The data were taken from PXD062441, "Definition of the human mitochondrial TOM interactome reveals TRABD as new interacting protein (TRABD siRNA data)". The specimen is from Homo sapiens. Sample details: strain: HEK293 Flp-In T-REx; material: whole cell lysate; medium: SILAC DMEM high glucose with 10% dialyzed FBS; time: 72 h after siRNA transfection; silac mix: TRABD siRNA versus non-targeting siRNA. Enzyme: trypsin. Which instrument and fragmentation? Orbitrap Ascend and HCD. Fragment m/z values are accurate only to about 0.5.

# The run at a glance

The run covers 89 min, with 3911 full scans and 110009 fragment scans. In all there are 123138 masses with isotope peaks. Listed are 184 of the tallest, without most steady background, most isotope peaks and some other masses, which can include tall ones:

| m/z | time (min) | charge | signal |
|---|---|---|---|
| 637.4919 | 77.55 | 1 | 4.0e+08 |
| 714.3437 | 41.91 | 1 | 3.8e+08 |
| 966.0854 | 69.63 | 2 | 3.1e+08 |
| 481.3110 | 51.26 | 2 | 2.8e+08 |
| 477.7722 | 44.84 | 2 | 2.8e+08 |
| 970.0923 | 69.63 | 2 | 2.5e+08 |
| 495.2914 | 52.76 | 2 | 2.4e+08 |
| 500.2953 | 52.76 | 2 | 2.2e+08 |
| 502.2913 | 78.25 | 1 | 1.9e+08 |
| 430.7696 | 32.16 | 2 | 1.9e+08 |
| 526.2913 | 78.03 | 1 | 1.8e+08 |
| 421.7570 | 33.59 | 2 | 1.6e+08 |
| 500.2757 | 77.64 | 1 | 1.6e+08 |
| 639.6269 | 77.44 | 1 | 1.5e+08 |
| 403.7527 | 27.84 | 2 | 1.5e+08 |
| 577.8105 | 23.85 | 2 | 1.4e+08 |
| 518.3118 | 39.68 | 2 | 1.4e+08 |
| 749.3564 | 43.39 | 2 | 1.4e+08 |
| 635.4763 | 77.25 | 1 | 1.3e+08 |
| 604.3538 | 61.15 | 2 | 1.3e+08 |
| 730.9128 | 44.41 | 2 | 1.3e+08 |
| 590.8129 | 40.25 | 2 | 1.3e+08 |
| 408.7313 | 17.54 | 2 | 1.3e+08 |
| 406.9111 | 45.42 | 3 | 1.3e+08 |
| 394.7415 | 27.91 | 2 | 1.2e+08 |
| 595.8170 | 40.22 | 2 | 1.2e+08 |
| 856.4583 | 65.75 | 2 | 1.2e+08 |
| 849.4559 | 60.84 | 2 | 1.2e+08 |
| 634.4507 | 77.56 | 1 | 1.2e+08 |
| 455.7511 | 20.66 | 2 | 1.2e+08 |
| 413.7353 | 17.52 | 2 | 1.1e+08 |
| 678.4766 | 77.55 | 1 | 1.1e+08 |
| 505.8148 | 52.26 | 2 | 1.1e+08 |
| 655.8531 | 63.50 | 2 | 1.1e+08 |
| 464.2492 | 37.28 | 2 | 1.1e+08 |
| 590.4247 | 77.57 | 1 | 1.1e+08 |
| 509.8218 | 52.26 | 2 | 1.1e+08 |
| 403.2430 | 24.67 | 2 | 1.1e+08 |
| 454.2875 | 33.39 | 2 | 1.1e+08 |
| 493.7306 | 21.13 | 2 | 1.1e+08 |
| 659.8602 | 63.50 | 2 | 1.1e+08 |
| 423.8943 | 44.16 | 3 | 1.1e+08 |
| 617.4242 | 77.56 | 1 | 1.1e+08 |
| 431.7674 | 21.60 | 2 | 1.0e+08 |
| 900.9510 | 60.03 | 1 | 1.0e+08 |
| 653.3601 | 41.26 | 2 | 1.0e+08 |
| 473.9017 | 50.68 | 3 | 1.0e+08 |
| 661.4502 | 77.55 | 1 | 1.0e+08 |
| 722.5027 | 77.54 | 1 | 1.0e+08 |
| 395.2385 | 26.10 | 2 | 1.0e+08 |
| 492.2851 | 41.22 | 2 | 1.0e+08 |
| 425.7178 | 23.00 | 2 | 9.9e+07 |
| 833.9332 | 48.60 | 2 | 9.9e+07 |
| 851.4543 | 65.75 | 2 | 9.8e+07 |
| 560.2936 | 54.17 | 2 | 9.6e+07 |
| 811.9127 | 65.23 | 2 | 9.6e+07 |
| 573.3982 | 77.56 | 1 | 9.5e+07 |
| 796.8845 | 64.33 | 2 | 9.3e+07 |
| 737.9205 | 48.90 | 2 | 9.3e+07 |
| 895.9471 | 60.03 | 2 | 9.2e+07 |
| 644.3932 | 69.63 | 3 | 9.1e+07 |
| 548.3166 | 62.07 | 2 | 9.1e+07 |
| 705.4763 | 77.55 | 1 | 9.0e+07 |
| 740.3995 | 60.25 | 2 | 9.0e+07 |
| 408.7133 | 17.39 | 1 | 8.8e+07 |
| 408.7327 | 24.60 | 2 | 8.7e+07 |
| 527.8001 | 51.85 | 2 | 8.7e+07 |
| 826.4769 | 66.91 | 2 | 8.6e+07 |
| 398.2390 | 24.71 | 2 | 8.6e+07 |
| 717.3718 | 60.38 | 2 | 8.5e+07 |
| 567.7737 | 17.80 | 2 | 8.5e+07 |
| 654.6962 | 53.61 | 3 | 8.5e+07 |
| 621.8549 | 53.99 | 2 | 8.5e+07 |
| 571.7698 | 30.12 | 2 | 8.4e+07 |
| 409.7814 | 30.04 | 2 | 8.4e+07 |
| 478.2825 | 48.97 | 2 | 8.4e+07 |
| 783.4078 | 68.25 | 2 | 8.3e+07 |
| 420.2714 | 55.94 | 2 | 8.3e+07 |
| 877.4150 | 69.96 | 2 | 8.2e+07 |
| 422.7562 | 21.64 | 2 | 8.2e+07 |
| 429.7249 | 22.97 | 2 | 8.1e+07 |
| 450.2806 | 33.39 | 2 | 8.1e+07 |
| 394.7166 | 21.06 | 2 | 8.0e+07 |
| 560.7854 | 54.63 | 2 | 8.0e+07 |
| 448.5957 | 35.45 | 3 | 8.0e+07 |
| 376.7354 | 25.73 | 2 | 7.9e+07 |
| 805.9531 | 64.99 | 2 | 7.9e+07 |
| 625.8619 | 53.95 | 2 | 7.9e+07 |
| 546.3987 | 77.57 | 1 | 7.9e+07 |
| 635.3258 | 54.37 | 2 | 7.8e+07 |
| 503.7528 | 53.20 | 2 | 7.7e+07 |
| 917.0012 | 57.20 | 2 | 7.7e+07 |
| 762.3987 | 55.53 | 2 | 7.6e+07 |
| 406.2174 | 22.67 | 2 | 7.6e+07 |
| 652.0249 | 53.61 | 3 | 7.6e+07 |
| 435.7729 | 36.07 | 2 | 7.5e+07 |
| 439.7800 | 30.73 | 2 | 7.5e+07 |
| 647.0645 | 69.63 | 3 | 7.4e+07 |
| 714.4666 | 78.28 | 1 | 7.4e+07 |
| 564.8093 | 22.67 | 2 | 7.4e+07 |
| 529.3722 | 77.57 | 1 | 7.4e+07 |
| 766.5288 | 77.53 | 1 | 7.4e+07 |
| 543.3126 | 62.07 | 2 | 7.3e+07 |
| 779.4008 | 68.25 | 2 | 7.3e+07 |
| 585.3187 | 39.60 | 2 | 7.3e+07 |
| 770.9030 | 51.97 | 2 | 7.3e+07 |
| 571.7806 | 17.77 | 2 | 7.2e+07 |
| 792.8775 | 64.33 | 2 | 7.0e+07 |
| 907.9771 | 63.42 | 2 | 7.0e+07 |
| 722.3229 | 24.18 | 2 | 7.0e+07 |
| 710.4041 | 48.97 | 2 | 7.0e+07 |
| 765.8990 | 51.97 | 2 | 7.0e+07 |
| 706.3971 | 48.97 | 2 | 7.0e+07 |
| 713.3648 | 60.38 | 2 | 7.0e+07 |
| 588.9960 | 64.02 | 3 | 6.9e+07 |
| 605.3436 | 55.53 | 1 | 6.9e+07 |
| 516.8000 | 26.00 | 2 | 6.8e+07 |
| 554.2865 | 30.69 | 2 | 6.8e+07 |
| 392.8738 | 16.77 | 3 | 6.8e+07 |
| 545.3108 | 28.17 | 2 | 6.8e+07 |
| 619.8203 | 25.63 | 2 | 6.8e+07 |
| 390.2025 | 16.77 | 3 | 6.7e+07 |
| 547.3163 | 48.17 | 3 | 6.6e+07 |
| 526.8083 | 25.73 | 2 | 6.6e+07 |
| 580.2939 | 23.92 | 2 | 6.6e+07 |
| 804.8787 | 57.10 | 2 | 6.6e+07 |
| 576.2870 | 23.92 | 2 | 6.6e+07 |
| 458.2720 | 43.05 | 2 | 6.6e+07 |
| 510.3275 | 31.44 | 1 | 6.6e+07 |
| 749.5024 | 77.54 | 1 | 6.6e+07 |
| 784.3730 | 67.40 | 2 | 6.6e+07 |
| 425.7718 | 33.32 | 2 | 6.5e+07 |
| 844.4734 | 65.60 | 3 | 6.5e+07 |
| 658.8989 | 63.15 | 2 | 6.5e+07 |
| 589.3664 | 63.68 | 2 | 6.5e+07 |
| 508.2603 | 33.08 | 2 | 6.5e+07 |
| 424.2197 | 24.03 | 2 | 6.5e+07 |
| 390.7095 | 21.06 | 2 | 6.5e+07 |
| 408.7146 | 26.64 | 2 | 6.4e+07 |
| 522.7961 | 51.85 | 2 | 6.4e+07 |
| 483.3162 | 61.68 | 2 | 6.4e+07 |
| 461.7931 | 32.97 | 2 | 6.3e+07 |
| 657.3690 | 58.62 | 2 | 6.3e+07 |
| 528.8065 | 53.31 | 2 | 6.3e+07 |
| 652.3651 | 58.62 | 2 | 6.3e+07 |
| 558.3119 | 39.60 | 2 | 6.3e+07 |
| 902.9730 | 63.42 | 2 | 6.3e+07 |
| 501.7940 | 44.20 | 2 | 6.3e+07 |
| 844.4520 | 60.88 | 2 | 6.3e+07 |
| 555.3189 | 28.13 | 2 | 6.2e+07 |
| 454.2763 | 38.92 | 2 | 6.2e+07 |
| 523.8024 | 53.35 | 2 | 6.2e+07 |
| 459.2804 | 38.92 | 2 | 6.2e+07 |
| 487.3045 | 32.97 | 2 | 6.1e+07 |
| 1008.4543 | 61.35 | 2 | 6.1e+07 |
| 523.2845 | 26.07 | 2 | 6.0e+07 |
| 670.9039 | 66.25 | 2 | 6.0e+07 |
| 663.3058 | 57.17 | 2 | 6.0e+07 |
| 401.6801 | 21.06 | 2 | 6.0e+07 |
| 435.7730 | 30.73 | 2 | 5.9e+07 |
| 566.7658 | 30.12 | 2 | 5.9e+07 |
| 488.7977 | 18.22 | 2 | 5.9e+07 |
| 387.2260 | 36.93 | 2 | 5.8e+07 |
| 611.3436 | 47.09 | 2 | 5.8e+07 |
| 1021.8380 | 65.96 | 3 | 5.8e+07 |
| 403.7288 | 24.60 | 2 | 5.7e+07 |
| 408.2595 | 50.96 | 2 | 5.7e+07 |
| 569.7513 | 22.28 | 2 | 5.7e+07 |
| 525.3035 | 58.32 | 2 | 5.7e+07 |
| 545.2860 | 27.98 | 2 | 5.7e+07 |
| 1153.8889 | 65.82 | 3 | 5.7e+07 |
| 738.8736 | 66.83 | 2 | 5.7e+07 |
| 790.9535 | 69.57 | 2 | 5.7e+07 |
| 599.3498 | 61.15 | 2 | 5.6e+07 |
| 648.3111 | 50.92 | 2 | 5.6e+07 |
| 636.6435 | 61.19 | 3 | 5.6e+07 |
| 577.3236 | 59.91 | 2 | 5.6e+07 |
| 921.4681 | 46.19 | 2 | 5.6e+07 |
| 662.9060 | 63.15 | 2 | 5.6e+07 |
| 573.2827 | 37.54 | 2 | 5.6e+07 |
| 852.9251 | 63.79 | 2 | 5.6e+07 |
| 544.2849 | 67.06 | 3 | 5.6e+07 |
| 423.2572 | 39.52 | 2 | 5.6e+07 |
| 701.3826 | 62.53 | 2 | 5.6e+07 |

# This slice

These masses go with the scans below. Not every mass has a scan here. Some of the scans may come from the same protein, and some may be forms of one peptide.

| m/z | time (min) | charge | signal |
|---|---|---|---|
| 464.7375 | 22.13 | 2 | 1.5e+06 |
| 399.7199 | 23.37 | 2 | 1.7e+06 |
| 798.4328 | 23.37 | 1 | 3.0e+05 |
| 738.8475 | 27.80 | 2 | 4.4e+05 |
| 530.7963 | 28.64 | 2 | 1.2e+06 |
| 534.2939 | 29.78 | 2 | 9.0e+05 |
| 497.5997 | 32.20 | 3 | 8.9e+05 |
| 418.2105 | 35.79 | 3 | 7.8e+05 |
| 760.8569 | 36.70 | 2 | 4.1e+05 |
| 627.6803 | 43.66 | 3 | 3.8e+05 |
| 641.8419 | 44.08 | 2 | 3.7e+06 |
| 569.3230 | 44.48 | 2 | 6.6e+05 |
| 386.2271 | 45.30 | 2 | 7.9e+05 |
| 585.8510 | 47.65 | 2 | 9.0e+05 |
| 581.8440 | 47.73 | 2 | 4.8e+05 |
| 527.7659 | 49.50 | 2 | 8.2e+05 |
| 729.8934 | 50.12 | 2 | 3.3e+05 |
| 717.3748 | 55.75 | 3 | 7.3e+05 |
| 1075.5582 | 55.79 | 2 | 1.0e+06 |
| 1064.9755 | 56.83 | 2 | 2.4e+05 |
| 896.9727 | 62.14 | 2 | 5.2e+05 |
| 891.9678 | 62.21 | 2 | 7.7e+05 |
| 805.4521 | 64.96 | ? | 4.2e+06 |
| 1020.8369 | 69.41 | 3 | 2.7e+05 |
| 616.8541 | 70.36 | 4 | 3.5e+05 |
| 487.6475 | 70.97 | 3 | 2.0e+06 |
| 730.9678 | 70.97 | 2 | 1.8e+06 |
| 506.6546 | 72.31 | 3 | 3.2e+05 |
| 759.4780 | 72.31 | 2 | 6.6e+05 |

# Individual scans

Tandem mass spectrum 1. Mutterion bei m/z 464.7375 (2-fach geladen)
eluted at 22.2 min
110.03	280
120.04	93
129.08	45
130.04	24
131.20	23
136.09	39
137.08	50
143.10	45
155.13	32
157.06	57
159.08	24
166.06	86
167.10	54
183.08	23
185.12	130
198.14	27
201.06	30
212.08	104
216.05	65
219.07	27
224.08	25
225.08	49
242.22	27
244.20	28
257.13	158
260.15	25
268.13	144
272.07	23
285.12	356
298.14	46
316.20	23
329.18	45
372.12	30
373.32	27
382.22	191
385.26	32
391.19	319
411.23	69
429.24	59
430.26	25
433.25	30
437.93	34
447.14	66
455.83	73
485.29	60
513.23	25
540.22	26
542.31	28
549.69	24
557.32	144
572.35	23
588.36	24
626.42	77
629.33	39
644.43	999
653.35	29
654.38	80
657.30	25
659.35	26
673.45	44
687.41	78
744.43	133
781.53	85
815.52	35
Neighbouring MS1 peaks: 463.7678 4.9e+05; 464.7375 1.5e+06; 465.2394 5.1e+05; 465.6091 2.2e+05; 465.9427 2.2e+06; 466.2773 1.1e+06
Fragment matches:
  110.03 H immonium
  185.12 y1
  257.13 a2
  268.13 b2-NH3
  285.12 b2
  316.20 y2
  372.12 b3
  382.22 y6-H2O++
  391.19 y6++
  411.23 y3-H2O
  429.24 y3
  557.32 y4
  626.42 y5-H2O
  644.43 y5
  744.43 b6
  781.53 y6
Peptide candidates: {"FHSQLMR(+10)": "almost certain, 99%"}

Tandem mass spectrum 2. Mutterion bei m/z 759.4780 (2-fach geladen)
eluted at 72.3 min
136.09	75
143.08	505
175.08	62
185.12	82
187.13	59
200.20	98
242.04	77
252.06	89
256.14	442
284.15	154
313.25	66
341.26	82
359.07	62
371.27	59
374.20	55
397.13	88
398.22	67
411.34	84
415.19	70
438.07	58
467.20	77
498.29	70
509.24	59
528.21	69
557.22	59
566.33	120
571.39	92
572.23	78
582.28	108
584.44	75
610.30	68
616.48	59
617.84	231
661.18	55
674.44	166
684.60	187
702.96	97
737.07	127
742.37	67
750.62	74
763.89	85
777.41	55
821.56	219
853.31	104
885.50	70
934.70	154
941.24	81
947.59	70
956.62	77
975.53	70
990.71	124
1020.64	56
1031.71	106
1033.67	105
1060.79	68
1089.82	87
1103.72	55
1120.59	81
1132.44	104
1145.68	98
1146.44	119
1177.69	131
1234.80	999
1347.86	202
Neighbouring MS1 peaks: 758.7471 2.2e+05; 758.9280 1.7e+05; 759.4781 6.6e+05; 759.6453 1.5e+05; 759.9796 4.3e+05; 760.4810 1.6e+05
Fragment matches:
  143.08 a1
  175.08 y1
  256.14 a2
  284.15 b2
  313.25 a3
  341.26 b3
  398.22 b4
  411.34 y7++
  467.20 b5-H2O
  566.33 b6-H2O
  571.39 y5
  584.44 b6
  617.84 y12++
  674.44 y13++
  684.60 y6
  750.62 parent-H2O++
  821.56 y7
  934.70 y8
  947.59 b9
  1033.67 y9
  1103.72 y10-NH3
  1120.59 y10
  1177.69 y11
  1234.80 y12
  1347.86 y13
Peptide candidates: {"(cam)-ILGGSVLHLVLALR": "highly likely, 85%"}

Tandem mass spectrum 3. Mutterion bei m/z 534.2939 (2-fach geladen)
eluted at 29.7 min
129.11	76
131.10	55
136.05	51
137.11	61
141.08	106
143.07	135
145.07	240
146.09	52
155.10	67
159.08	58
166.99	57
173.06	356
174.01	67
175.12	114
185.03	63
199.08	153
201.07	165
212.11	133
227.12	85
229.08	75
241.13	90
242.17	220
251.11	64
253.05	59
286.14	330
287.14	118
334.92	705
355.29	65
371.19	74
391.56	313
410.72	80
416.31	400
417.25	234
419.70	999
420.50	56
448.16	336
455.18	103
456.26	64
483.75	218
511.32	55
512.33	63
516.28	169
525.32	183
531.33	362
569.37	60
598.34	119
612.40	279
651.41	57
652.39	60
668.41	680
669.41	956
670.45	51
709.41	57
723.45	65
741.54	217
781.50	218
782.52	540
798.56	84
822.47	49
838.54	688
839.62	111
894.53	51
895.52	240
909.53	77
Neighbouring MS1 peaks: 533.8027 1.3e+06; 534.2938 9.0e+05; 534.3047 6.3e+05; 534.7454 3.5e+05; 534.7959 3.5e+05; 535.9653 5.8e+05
Fragment matches:
  131.10 a2
  137.11 y1-H2O
  141.08 b2-H2O
  155.10 y1
  159.08 b2
  212.11 b3-H2O
  242.17 y2
  355.29 y3
  371.19 y7++
  419.70 y8++
  455.18 y9++
  456.26 b5
  612.40 y6
  723.45 y7-H2O
  741.54 y7
  838.54 y8
  839.62 y8 iso1
  895.52 b10-H2O
  909.53 y9
Peptide candidates: {"ASAPESGLLSK(+8)": "almost certain, 99%"}

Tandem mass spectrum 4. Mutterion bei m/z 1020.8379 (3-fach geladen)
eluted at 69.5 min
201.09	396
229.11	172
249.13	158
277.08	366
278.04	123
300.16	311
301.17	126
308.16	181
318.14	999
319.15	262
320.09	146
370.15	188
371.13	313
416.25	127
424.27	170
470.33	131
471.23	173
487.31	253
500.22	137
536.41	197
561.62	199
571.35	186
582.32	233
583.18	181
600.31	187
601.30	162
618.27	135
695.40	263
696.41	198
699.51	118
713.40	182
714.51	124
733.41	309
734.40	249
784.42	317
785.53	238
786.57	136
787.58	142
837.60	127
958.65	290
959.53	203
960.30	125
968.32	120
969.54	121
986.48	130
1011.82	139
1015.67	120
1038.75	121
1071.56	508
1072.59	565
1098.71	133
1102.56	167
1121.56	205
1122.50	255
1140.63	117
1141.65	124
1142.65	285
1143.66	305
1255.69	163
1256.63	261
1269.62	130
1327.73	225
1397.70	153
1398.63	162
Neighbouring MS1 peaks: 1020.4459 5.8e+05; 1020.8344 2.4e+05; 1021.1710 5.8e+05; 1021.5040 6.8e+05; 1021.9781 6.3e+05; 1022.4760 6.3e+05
Fragment matches:
  318.14 a3
  416.25 y3
  487.31 y4
  699.51 y6
  713.40 b7-H2O
  1015.67 y9
  1102.56 y10
  1269.62 y12-NH3
Peptide candidates: {"TEDSGLQTQVIAAATQC(cam)ALSTSQLVAC(cam)TK(+8)": "about even, 55%"}

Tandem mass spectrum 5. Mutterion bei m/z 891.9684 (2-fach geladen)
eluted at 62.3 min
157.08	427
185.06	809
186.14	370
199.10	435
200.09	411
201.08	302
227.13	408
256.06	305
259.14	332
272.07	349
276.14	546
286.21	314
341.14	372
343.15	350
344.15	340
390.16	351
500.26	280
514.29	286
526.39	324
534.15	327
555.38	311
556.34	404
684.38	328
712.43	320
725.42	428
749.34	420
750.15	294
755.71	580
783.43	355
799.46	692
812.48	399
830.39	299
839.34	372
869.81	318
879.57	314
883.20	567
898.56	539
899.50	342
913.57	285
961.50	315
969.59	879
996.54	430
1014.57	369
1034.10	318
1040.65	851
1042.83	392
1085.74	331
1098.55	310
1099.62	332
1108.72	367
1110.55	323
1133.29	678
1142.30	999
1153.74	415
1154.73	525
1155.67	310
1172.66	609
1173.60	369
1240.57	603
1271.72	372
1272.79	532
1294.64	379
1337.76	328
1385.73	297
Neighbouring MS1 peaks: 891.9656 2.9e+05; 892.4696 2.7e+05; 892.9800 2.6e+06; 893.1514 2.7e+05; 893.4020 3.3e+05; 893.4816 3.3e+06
Fragment matches:
  272.07 y2
  343.15 y3
  712.43 y6
  725.42 b7-H2O
  799.46 y7
  883.20 parent-H2O++
  898.56 y8
  899.50 y8 iso1
  969.59 y9
  1040.65 y10
  1153.74 y11
Peptide candidates: {"DLDQASLAAVSQQLAPR": "almost certain, 99%"}

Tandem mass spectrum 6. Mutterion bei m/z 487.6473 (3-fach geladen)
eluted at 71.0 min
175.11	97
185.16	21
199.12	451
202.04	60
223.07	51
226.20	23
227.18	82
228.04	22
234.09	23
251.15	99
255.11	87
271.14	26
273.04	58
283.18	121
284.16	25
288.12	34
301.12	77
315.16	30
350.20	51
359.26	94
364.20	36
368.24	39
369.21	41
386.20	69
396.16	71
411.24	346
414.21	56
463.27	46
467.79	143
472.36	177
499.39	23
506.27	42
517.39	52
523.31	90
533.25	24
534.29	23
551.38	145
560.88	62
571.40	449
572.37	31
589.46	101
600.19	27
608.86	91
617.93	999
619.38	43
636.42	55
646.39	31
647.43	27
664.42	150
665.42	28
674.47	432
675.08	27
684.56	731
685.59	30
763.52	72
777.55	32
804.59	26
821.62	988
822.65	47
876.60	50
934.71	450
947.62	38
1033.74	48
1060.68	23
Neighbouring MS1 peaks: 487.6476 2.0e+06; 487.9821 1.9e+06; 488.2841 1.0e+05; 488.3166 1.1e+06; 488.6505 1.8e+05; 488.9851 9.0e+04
Against scan 2, the neutral mass is about 57.02 Da lighter. Recurring here: that scan's y5, y6, y7, y7++, y8, y9, y12++ and y13++. Moved by the same mass: scan 2's b2 to 227.18.
Fragment matches:
  175.11 y1
  199.12 a2
  227.18 b2
  359.26 y3
  411.24 y7++
  467.79 y8++
  472.36 y4
  499.39 a6
  517.39 y9++
  560.88 y10++
  571.40 y5
  572.37 y5 iso1
  589.46 y11++
  608.86 y12-H2O++
  617.93 y12++
  674.47 y13++
  684.56 y6
  685.59 y6 iso1
  777.55 b8
  821.62 y7
  822.65 y7 iso1
  934.71 y8
  1033.74 y9
Peptide candidates: {"ILGGSVLHLVLALR": "almost certain, 99%"}

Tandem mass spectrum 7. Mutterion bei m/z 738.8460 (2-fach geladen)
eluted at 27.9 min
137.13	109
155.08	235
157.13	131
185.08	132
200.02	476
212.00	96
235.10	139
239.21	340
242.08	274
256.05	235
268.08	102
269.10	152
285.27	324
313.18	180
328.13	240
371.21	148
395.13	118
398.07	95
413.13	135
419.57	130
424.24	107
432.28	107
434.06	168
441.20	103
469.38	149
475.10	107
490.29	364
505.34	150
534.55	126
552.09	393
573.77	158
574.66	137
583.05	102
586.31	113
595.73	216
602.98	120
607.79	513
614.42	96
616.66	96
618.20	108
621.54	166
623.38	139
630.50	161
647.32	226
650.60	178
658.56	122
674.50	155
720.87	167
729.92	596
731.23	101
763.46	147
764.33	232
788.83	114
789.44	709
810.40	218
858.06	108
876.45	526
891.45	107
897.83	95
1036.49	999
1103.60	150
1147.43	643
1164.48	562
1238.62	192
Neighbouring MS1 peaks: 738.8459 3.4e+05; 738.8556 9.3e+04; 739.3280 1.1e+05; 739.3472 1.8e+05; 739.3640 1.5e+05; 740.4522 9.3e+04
Fragment matches:
  137.13 y1-H2O
  155.08 y1
  200.02 b3
  256.05 y2
  285.27 a4
  313.18 b4
  424.24 b5-NH3
  441.20 b5
  490.29 y4
  729.92 parent-H2O++
  789.44 y7
  876.45 y8
  1036.49 y9
  1147.43 y10-NH3
  1164.48 y10
Peptide candidates: {"AGALQC(cam)SPSDAYTK(+8)": "almost certain, 99%"}

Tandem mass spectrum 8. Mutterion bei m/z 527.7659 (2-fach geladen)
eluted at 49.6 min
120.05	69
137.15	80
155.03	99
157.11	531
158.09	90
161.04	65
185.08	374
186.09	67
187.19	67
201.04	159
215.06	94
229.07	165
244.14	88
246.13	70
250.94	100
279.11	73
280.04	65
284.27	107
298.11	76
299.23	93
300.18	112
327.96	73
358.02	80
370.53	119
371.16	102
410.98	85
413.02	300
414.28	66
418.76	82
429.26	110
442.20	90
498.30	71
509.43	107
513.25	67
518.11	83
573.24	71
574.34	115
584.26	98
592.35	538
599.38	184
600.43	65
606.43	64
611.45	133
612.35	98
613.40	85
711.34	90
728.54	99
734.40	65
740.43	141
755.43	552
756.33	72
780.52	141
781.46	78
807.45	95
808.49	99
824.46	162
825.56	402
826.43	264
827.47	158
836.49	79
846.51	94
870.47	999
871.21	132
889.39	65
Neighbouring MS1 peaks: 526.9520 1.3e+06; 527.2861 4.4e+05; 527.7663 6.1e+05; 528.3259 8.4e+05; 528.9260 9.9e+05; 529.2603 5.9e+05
Fragment matches:
  157.11 a2
  185.08 y1 or b2
  298.11 y2
  300.18 b3
  429.26 y3
  592.35 y4
  755.43 y5
  756.33 y5 iso1
  870.47 y6
Peptide candidates: {"ALDYYMLR(+10)": "almost certain, 99%"}

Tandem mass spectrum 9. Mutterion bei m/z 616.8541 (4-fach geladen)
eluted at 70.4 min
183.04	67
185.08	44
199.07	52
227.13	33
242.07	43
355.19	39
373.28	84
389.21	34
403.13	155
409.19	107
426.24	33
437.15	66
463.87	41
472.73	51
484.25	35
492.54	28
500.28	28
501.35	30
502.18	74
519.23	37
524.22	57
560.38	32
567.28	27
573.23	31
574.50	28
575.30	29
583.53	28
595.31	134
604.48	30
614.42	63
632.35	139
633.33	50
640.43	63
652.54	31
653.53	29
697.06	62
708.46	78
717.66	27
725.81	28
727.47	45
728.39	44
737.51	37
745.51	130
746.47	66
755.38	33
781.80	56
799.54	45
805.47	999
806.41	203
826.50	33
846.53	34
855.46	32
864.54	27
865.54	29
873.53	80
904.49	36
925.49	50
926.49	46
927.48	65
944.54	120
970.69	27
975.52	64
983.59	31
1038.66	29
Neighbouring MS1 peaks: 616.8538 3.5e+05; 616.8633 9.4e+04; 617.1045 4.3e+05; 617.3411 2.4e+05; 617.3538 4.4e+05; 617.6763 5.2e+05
Fragment matches:
  389.21 y3
  484.25 b5
  697.06 y12++
  745.51 a8
  826.50 y7
  925.49 y8
Peptide candidates: {"TGIIVTTSEAVLLQLVADK(+8)DHPK(+8)": "highly likely, 90%"}

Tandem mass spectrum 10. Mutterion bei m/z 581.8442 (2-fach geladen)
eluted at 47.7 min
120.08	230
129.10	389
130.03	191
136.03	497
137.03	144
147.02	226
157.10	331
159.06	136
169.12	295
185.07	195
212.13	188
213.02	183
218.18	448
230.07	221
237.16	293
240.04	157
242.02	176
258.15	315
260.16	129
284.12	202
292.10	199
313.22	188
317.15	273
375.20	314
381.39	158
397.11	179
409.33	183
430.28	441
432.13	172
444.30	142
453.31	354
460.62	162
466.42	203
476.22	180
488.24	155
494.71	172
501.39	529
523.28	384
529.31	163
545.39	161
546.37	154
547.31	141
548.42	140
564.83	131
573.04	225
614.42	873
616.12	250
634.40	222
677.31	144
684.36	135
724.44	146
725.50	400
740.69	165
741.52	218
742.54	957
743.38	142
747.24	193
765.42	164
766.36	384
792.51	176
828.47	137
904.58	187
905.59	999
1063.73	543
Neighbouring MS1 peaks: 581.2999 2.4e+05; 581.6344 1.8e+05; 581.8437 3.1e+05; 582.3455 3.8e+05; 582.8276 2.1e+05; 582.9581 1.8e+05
Fragment matches:
  129.10 a2
  136.03 Y immonium
  147.02 y1
  157.10 b2
  218.18 y2
  230.07 a3
  240.04 b3-H2O
  258.15 b3
  317.15 y3
  430.28 y4
  453.31 y8++
  501.39 y5
  573.04 parent-H2O++
  614.42 y6
  634.40 a6
  725.50 y7-NH3
  742.54 y7
  743.38 y7 iso1
  828.47 b8-H2O
  905.59 y8
  1063.73 y10
Peptide candidates: {"VGTYQLAIVAK": "almost certain, 99%"}

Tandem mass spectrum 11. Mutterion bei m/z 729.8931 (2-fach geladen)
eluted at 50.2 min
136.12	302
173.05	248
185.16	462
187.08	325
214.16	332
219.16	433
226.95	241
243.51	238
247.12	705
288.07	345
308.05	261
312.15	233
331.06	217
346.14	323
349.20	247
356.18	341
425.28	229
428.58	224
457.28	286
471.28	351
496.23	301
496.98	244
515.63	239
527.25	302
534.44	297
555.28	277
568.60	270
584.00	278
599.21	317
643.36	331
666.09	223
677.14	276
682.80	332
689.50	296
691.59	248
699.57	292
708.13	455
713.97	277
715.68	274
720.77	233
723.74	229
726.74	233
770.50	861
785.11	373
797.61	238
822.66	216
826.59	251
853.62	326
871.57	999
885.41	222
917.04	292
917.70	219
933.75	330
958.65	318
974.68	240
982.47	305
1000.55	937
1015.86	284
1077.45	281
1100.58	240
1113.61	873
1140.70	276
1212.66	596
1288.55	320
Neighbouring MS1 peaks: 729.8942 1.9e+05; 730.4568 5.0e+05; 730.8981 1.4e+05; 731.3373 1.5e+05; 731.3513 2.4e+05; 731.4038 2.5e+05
Fragment matches:
  185.16 y1
  219.16 a2
  247.12 b2
  346.14 b3
  527.25 y5
  689.50 b6
  720.77 parent-H2O++
  770.50 y8
  871.57 y9
  1000.55 y10
  1113.61 y11
  1212.66 y12
Peptide candidates: {"FVVLETGGEAGITR(+10)": "almost certain, 99%"}

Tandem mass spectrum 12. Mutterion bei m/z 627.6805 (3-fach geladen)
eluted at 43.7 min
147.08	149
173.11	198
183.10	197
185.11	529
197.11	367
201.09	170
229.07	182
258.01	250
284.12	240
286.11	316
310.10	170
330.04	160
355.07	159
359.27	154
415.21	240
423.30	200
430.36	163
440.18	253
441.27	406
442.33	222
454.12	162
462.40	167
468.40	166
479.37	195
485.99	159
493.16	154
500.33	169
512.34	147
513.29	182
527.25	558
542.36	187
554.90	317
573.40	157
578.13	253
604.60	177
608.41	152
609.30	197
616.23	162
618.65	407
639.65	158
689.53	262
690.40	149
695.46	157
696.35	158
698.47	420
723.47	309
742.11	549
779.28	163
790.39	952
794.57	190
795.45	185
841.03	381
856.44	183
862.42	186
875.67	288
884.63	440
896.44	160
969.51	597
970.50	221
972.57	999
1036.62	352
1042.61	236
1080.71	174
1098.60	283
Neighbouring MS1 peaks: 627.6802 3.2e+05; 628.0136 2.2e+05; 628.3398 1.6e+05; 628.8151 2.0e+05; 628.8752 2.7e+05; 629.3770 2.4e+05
Fragment matches:
  173.11 a2
  183.10 b2-H2O
  201.09 b2
  284.12 b3-H2O
  527.25 y15+++
  554.90 y10++
  573.40 b6
  689.53 b14++ or y13-H2O++
  698.47 y13++
  742.11 y14++
  790.39 y15++
  841.03 y16++
  875.67 y8 or y17-H2O++
  884.63 y17++
  972.57 y9
Peptide candidates: {"LSTPSSVTK(+8)PANSVFTTK(+8)": "almost certain, 99%"}

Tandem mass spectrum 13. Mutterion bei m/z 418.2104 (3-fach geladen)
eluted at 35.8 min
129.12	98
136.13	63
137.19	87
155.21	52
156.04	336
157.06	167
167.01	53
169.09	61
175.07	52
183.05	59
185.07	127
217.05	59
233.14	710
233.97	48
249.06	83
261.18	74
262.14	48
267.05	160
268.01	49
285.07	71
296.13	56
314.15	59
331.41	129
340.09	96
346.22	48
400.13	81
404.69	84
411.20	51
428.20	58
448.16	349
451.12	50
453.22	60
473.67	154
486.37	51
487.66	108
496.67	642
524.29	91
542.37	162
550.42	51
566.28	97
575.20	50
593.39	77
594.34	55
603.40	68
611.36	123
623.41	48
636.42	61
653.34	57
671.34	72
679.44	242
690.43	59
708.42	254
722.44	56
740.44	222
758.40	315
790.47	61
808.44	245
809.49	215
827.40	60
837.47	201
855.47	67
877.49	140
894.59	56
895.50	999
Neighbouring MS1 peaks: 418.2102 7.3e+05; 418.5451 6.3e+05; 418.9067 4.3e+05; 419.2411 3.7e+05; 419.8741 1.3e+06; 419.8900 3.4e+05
Fragment matches:
  156.04 y1
  233.14 a2
  261.18 b2
  285.07 y2
  340.09 y5++
  400.13 y3
  404.69 y6++
  448.16 y7++
  496.67 y8++
  566.28 y4
  679.44 y5
  808.44 y6
  877.49 y7-H2O
  895.50 y7
Peptide candidates: {"FLPSELR(+10)DEH": "almost certain, 99%"}

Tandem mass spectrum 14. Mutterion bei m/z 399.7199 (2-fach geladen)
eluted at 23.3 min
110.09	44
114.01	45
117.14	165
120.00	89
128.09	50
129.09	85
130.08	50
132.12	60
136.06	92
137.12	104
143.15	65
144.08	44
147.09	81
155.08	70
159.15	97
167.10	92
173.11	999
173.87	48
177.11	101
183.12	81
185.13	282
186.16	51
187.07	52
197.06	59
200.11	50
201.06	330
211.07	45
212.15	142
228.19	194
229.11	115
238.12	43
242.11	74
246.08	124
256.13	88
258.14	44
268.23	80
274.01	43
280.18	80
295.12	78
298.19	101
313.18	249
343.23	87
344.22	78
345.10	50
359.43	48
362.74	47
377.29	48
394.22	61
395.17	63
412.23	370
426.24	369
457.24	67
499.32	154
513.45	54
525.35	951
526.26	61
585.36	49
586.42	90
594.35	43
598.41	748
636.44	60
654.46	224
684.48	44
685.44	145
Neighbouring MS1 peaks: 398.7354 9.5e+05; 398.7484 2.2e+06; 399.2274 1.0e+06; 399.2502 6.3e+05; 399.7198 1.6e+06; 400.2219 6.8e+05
Fragment matches:
  167.10 y1-H2O
  173.11 a2
  183.12 b2-H2O
  185.13 y1
  201.06 b2
  238.12 y2-H2O
  256.13 y2
  258.14 b3
  295.12 y3-H2O
  313.18 y3
  426.24 y4
  525.35 b6-H2O
  526.26 b6-H2O iso1
  598.41 y6
Peptide candidates: {"SIGDLGAR(+10)": "almost certain, 99%"}

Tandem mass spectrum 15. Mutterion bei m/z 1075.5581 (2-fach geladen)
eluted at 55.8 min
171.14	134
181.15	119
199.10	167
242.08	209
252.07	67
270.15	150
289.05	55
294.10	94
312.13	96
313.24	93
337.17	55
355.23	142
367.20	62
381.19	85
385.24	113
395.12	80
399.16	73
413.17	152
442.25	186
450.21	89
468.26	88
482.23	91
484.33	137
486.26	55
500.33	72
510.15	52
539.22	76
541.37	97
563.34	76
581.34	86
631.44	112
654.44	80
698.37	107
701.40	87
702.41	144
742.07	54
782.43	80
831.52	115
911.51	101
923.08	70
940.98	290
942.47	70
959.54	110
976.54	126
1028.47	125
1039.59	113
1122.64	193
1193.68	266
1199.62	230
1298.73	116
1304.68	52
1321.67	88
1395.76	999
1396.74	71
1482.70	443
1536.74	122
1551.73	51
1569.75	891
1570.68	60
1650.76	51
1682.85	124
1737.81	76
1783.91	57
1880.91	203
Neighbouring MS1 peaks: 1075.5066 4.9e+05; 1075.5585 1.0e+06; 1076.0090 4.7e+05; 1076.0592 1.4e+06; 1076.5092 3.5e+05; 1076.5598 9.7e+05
Fragment matches:
  171.14 a2
  181.15 b2-H2O
  199.10 b2
  242.08 y2
  252.07 b3-H2O
  270.15 b3
  313.24 y3
  367.20 b4
  442.25 y4
  450.21 b5-H2O
  468.26 b5
  541.37 y5
  563.34 b6-H2O
  581.34 b6
  654.44 y6
  698.37 y12++
  742.07 y13++
  782.43 y7
  911.51 y8
  940.98 y17++
  976.54 y18++
  1039.59 y9
  1199.62 y10
  1298.73 y11
  1395.76 y12
  1396.74 y12 iso1
  1482.70 y13
  1551.73 y14-H2O
  1569.75 y14
  1570.68 y14 iso1
  1682.85 y15
  1783.91 y16
  1880.91 y17
Peptide candidates: {"VVAPTISSPVC(cam)QEQLVEAGR(+10)": "almost certain, 99%"}

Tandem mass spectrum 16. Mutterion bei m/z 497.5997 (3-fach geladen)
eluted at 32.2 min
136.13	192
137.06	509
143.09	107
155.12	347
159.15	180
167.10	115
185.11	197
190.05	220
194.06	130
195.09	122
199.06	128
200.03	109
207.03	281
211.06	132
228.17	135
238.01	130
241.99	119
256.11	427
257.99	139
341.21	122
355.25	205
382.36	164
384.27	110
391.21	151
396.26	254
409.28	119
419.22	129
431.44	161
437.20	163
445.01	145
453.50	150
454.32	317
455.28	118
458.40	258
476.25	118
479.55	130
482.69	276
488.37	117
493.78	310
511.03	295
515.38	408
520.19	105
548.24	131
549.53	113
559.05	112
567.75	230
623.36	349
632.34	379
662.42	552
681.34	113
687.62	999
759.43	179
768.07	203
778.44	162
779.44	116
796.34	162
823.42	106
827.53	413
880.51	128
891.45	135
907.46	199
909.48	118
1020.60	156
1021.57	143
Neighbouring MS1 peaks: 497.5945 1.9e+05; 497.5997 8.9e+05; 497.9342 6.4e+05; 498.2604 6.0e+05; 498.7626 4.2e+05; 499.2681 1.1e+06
Fragment matches:
  137.06 y1-H2O
  155.12 y1
  211.06 b2-NH3
  228.17 b2
  256.11 y2
  355.25 y3
  482.69 y9++
  567.75 y11++
  632.34 y12++
  827.53 y8
Peptide candidates: {"VQELGHGC(cam)AALVTK(+8)": "almost certain, 99%"}

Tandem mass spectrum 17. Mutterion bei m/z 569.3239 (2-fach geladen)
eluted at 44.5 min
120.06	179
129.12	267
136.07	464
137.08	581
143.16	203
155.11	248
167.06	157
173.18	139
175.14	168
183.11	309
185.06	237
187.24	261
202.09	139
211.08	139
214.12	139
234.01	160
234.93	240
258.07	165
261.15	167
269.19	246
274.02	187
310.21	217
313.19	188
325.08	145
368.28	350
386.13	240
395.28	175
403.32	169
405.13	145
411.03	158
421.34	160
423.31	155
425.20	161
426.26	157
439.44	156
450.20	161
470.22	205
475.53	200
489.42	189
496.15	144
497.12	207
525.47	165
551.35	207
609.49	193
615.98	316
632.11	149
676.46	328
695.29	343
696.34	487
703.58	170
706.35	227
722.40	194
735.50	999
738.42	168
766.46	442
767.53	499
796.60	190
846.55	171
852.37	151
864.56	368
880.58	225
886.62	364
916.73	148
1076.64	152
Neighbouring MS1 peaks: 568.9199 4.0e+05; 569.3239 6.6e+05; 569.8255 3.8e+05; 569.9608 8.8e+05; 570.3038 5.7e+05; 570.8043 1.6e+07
Fragment matches:
  137.08 y1-H2O
  143.16 b2
  155.11 y1
  274.02 b3
  313.19 y3
  368.28 y7++
  403.32 b4
  525.47 y5
  735.50 y7
  846.55 y8-H2O
  864.56 y8
Peptide candidates: {"AAMEPIVISAK(+8)": "almost certain, 99%"}

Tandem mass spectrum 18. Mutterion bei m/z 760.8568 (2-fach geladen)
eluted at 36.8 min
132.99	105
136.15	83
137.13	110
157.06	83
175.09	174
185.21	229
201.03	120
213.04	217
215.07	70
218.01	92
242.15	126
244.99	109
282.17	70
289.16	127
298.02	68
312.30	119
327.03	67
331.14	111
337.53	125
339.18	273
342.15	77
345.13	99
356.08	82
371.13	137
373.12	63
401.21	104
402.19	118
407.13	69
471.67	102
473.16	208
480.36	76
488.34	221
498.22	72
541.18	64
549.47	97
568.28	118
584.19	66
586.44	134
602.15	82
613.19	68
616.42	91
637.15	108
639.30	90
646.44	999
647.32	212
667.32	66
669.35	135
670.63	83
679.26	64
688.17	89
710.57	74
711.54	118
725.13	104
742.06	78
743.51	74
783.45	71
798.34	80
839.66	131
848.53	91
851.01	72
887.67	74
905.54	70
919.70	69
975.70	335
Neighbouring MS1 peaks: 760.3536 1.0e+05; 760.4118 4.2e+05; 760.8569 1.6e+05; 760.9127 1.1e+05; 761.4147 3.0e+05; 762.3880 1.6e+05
Fragment matches:
  185.21 y1
  215.07 a2
  242.15 y2
  339.18 y3
  549.47 y5
  616.42 b5
  646.44 y6
  647.32 y6 iso1
  743.51 y7-H2O
  848.53 y8
  887.67 y9-H2O
  905.54 y9
Peptide candidates: {"ELDEEGSDPPLPGR(+10)": "almost certain, 99%"}

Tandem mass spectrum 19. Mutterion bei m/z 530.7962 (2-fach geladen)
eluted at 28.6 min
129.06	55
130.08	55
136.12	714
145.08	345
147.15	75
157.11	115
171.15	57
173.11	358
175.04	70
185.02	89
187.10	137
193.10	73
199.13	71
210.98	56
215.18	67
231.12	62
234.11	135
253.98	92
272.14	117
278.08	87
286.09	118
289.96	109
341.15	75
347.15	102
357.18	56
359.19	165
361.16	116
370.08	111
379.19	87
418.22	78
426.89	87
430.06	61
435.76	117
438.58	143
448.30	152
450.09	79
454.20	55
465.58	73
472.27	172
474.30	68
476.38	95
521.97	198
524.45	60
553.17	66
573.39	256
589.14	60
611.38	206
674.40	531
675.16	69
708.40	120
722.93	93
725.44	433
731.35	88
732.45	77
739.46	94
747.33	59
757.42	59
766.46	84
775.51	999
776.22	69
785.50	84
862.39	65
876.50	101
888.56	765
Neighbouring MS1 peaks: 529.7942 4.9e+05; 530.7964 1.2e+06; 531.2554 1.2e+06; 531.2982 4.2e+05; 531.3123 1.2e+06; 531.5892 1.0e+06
Fragment matches:
  145.08 a2
  173.11 b2
  185.02 y1
  272.14 y2
  286.09 b3
  341.15 y3-H2O
  359.19 y3
  454.20 y4-H2O
  472.27 y4
  521.97 parent-H2O++
  573.39 y5
  674.40 y6
  757.42 y7-H2O
  775.51 y7
  876.50 b9
  888.56 y8
Peptide candidates: {"TALTTTISSR(+10)": "almost certain, 99%"}

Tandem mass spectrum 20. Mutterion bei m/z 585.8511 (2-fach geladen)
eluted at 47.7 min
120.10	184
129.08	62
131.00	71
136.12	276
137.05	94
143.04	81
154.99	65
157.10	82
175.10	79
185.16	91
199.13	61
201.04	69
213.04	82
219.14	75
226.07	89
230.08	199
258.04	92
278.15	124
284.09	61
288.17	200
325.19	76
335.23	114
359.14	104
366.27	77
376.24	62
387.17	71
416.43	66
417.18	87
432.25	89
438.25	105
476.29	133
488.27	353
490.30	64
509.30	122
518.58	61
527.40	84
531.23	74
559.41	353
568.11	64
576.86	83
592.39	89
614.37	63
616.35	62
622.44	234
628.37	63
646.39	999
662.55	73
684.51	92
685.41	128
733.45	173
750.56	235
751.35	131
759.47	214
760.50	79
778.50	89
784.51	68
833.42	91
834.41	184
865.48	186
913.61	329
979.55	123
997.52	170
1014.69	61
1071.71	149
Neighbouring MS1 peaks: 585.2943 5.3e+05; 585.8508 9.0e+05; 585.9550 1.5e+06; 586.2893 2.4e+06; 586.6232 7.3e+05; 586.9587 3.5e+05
Relative to scan 10, this peptide measures about 8.01 Da heavier. Recurring here: scan 10's b2. Moved by the same mass: scan 10's y2 to 226.07, y3 to 325.19, y4 to 438.25, y5 to 509.30, y6 to 622.44.
Fragment matches:
  129.08 a2
  136.12 Y immonium
  157.10 b2
  226.07 y2
  230.08 a3
  325.19 y3
  438.25 y4
  509.30 y5
  531.23 b5-H2O
  576.86 parent-H2O++
  622.44 y6
  662.55 b6
  733.45 b7
  750.56 y7
  913.61 y8
  1014.69 y9
  1071.71 y10
Peptide candidates: {"VGTYQLAIVAK(+8)": "almost certain, 99%"}

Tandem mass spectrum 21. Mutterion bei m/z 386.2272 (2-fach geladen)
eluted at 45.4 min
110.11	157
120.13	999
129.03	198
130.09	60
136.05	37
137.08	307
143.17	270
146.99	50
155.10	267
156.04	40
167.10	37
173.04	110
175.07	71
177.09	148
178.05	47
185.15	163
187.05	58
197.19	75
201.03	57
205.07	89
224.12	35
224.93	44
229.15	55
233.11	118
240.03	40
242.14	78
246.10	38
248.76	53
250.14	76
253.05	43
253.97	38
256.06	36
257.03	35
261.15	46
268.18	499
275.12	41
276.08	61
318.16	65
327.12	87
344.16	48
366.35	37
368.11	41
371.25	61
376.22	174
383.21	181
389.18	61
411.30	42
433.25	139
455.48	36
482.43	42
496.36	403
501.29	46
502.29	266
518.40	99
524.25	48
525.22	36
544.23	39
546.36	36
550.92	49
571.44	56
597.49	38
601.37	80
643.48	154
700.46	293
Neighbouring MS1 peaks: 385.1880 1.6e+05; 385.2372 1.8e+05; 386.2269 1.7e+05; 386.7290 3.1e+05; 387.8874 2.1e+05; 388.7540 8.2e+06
Fragment matches:
  120.13 F immonium
  129.03 b2
  137.08 y1-H2O
  155.10 y1
  250.14 y2-H2O
  268.18 y2
  276.08 b3
  371.25 b4-H2O
  383.21 y3
  389.18 b4
  496.36 y4
  643.48 y5
  700.46 y6
Peptide candidates: {"AGFLDLK(+8)": "almost certain, 99%"}

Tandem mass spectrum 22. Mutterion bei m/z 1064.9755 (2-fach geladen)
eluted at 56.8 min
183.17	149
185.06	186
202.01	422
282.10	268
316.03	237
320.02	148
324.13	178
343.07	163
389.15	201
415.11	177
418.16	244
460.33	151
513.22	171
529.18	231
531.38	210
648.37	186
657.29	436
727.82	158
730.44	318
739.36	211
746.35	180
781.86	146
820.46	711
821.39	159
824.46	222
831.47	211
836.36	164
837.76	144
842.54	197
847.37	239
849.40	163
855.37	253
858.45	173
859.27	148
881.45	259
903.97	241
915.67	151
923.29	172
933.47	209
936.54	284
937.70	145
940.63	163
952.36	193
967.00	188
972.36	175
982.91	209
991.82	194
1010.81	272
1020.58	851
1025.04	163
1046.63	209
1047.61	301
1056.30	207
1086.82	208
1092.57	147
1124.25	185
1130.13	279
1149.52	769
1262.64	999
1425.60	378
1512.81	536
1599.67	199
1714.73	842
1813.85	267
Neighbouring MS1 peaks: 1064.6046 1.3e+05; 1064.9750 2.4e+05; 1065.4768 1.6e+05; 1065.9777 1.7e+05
Fragment matches:
  185.06 y1 or b2-NH3
  202.01 b2
  282.10 y2
  316.03 b3
  415.11 b4
  513.22 b5-NH3
  529.18 y4
  657.29 y5
  820.46 y6
  821.39 y6 iso1
  849.40 b8-H2O
  933.47 y7
  1020.58 y8
  1056.30 parent-H2O++
  1092.57 b10-NH3
  1149.52 y9
  1262.64 y10
  1425.60 y11
  1512.81 y12
  1599.67 y13
  1714.73 y14
  1813.85 y15
Peptide candidates: {"NSNVDSSYLESLYQSC(cam)PR(+10)": "almost certain, 99%"}

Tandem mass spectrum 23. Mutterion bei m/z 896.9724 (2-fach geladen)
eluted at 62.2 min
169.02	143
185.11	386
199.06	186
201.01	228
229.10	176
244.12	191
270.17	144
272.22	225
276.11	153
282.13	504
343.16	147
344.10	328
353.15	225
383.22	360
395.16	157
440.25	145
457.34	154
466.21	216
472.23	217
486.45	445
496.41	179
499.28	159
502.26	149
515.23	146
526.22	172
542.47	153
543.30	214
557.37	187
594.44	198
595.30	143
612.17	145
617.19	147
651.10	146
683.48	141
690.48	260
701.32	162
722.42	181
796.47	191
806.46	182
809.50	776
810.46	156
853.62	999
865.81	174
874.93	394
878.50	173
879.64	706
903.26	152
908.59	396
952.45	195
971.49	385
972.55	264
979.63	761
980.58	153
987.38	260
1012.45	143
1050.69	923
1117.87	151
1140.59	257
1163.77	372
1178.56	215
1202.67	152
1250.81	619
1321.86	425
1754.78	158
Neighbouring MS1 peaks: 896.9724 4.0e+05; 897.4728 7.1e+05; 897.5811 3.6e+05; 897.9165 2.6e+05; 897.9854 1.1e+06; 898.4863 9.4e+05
Relative to scan 5, the neutral mass is about 10.01 Da heavier. Moved by the same mass: scan 5's y2 to 282.13, y3 to 353.15, y6 to 722.42, y7 to 809.50, y8 to 908.59.
Fragment matches:
  185.11 y1
  201.01 a2
  229.10 b2
  282.13 y2
  344.10 b3
  353.15 y3
  466.21 y4
  472.23 b4
  515.23 a5
  526.22 b5-NH3
  543.30 b5
  594.44 y5
  612.17 b6-H2O
  722.42 y6
  796.47 b8-H2O
  809.50 y7
  810.46 y7 iso1
  908.59 y8
  979.63 y9
  980.58 y9 iso1
  1050.69 y10
  1163.77 y11
  1250.81 y12
  1321.86 y13
Peptide candidates: {"DLDQASLAAVSQQLAPR(+10)": "almost certain, 99%"}

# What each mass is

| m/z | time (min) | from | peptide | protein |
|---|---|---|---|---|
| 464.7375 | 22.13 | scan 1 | FHSQLMR(+10) | SRP9 |
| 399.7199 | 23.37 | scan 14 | SIGDLGAR(+10) | MRI1 |
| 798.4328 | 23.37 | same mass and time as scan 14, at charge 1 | SIGDLGAR(+10) | MRI1 |
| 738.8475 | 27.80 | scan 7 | AGALQC(cam)SPSDAYTK(+8) | TLN1 |
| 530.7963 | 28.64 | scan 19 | TALTTTISSR(+10) | MRI1 |
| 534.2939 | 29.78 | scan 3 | ASAPESGLLSK(+8) | ISOC1 |
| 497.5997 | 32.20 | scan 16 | VQELGHGC(cam)AALVTK(+8) | TLN1 |
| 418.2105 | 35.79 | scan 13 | FLPSELR(+10)DEH | TLN1 |
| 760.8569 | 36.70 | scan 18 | ELDEEGSDPPLPGR(+10) | CHLSN |
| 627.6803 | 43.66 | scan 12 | LSTPSSVTK(+8)PANSVFTTK(+8) | ZC3HAV1 |
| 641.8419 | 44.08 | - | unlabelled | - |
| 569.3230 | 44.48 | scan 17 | AAMEPIVISAK(+8) | TLN1 |
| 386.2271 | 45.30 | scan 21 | AGFLDLK(+8) | TLN1 |
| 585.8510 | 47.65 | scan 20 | VGTYQLAIVAK(+8) | MRI1 |
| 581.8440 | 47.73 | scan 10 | VGTYQLAIVAK | MRI1 |
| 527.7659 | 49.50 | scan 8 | ALDYYMLR(+10) | TLN1 |
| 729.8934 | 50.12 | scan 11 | FVVLETGGEAGITR(+10) | ZC3HAV1 |
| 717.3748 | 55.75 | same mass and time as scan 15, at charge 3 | VVAPTISSPVC(cam)QEQLVEAGR(+10) | TLN1 |
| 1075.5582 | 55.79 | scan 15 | VVAPTISSPVC(cam)QEQLVEAGR(+10) | TLN1 |
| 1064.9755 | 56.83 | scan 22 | NSNVDSSYLESLYQSC(cam)PR(+10) | ZC3HAV1 |
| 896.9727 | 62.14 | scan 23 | DLDQASLAAVSQQLAPR(+10) | TLN1 |
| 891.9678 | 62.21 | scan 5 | DLDQASLAAVSQQLAPR | TLN1 |
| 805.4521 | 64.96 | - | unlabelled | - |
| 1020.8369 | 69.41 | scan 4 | TEDSGLQTQVIAAATQC(cam)ALSTSQLVAC(cam)TK(+8) (uncertain) | TLN1, if the peptide is right |
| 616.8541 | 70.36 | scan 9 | TGIIVTTSEAVLLQLVADK(+8)DHPK(+8) | ISOC1 |
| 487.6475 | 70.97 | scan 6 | ILGGSVLHLVLALR | NEDD8 |
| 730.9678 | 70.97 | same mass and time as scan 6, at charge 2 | ILGGSVLHLVLALR | NEDD8 |
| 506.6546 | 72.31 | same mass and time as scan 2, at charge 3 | (cam)-ILGGSVLHLVLALR | NEDD8 |
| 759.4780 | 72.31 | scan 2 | (cam)-ILGGSVLHLVLALR | NEDD8 |

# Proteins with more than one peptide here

- Scans 3 and 9: 2 peptides of Isochorismatase domain-containing protein 1 (ISOC1, Q96CN7). These scans cover residues 255-277 and 287-297 of its 298 residues.
- Scans 5, 7, 8, 13, 15, 16, 17, 21 and 23: 8 peptides of Talin-1 (TLN1, Q9Y490). These scans cover residues 67-74, 257-263, 722-741, 1594-1604, 1674-1690, 1920-1947 and 2532-2541 of its 2541 residues. Scan 4 may belong here too.
- Scans 10, 14, 19 and 20: 3 peptides of Methylthioribose-1-phosphate isomerase (MRI1, Q9BV20). These scans cover residues 142-149, 260-270 and 351-360 of its 369 residues.
- Scans 11, 12 and 22: 3 peptides of Zinc finger CCCH-type antiviral protein 1 (ZC3HAV1, Q7Z2W4). These scans cover residues 49-62, 589-606 and 630-647 of its 902 residues.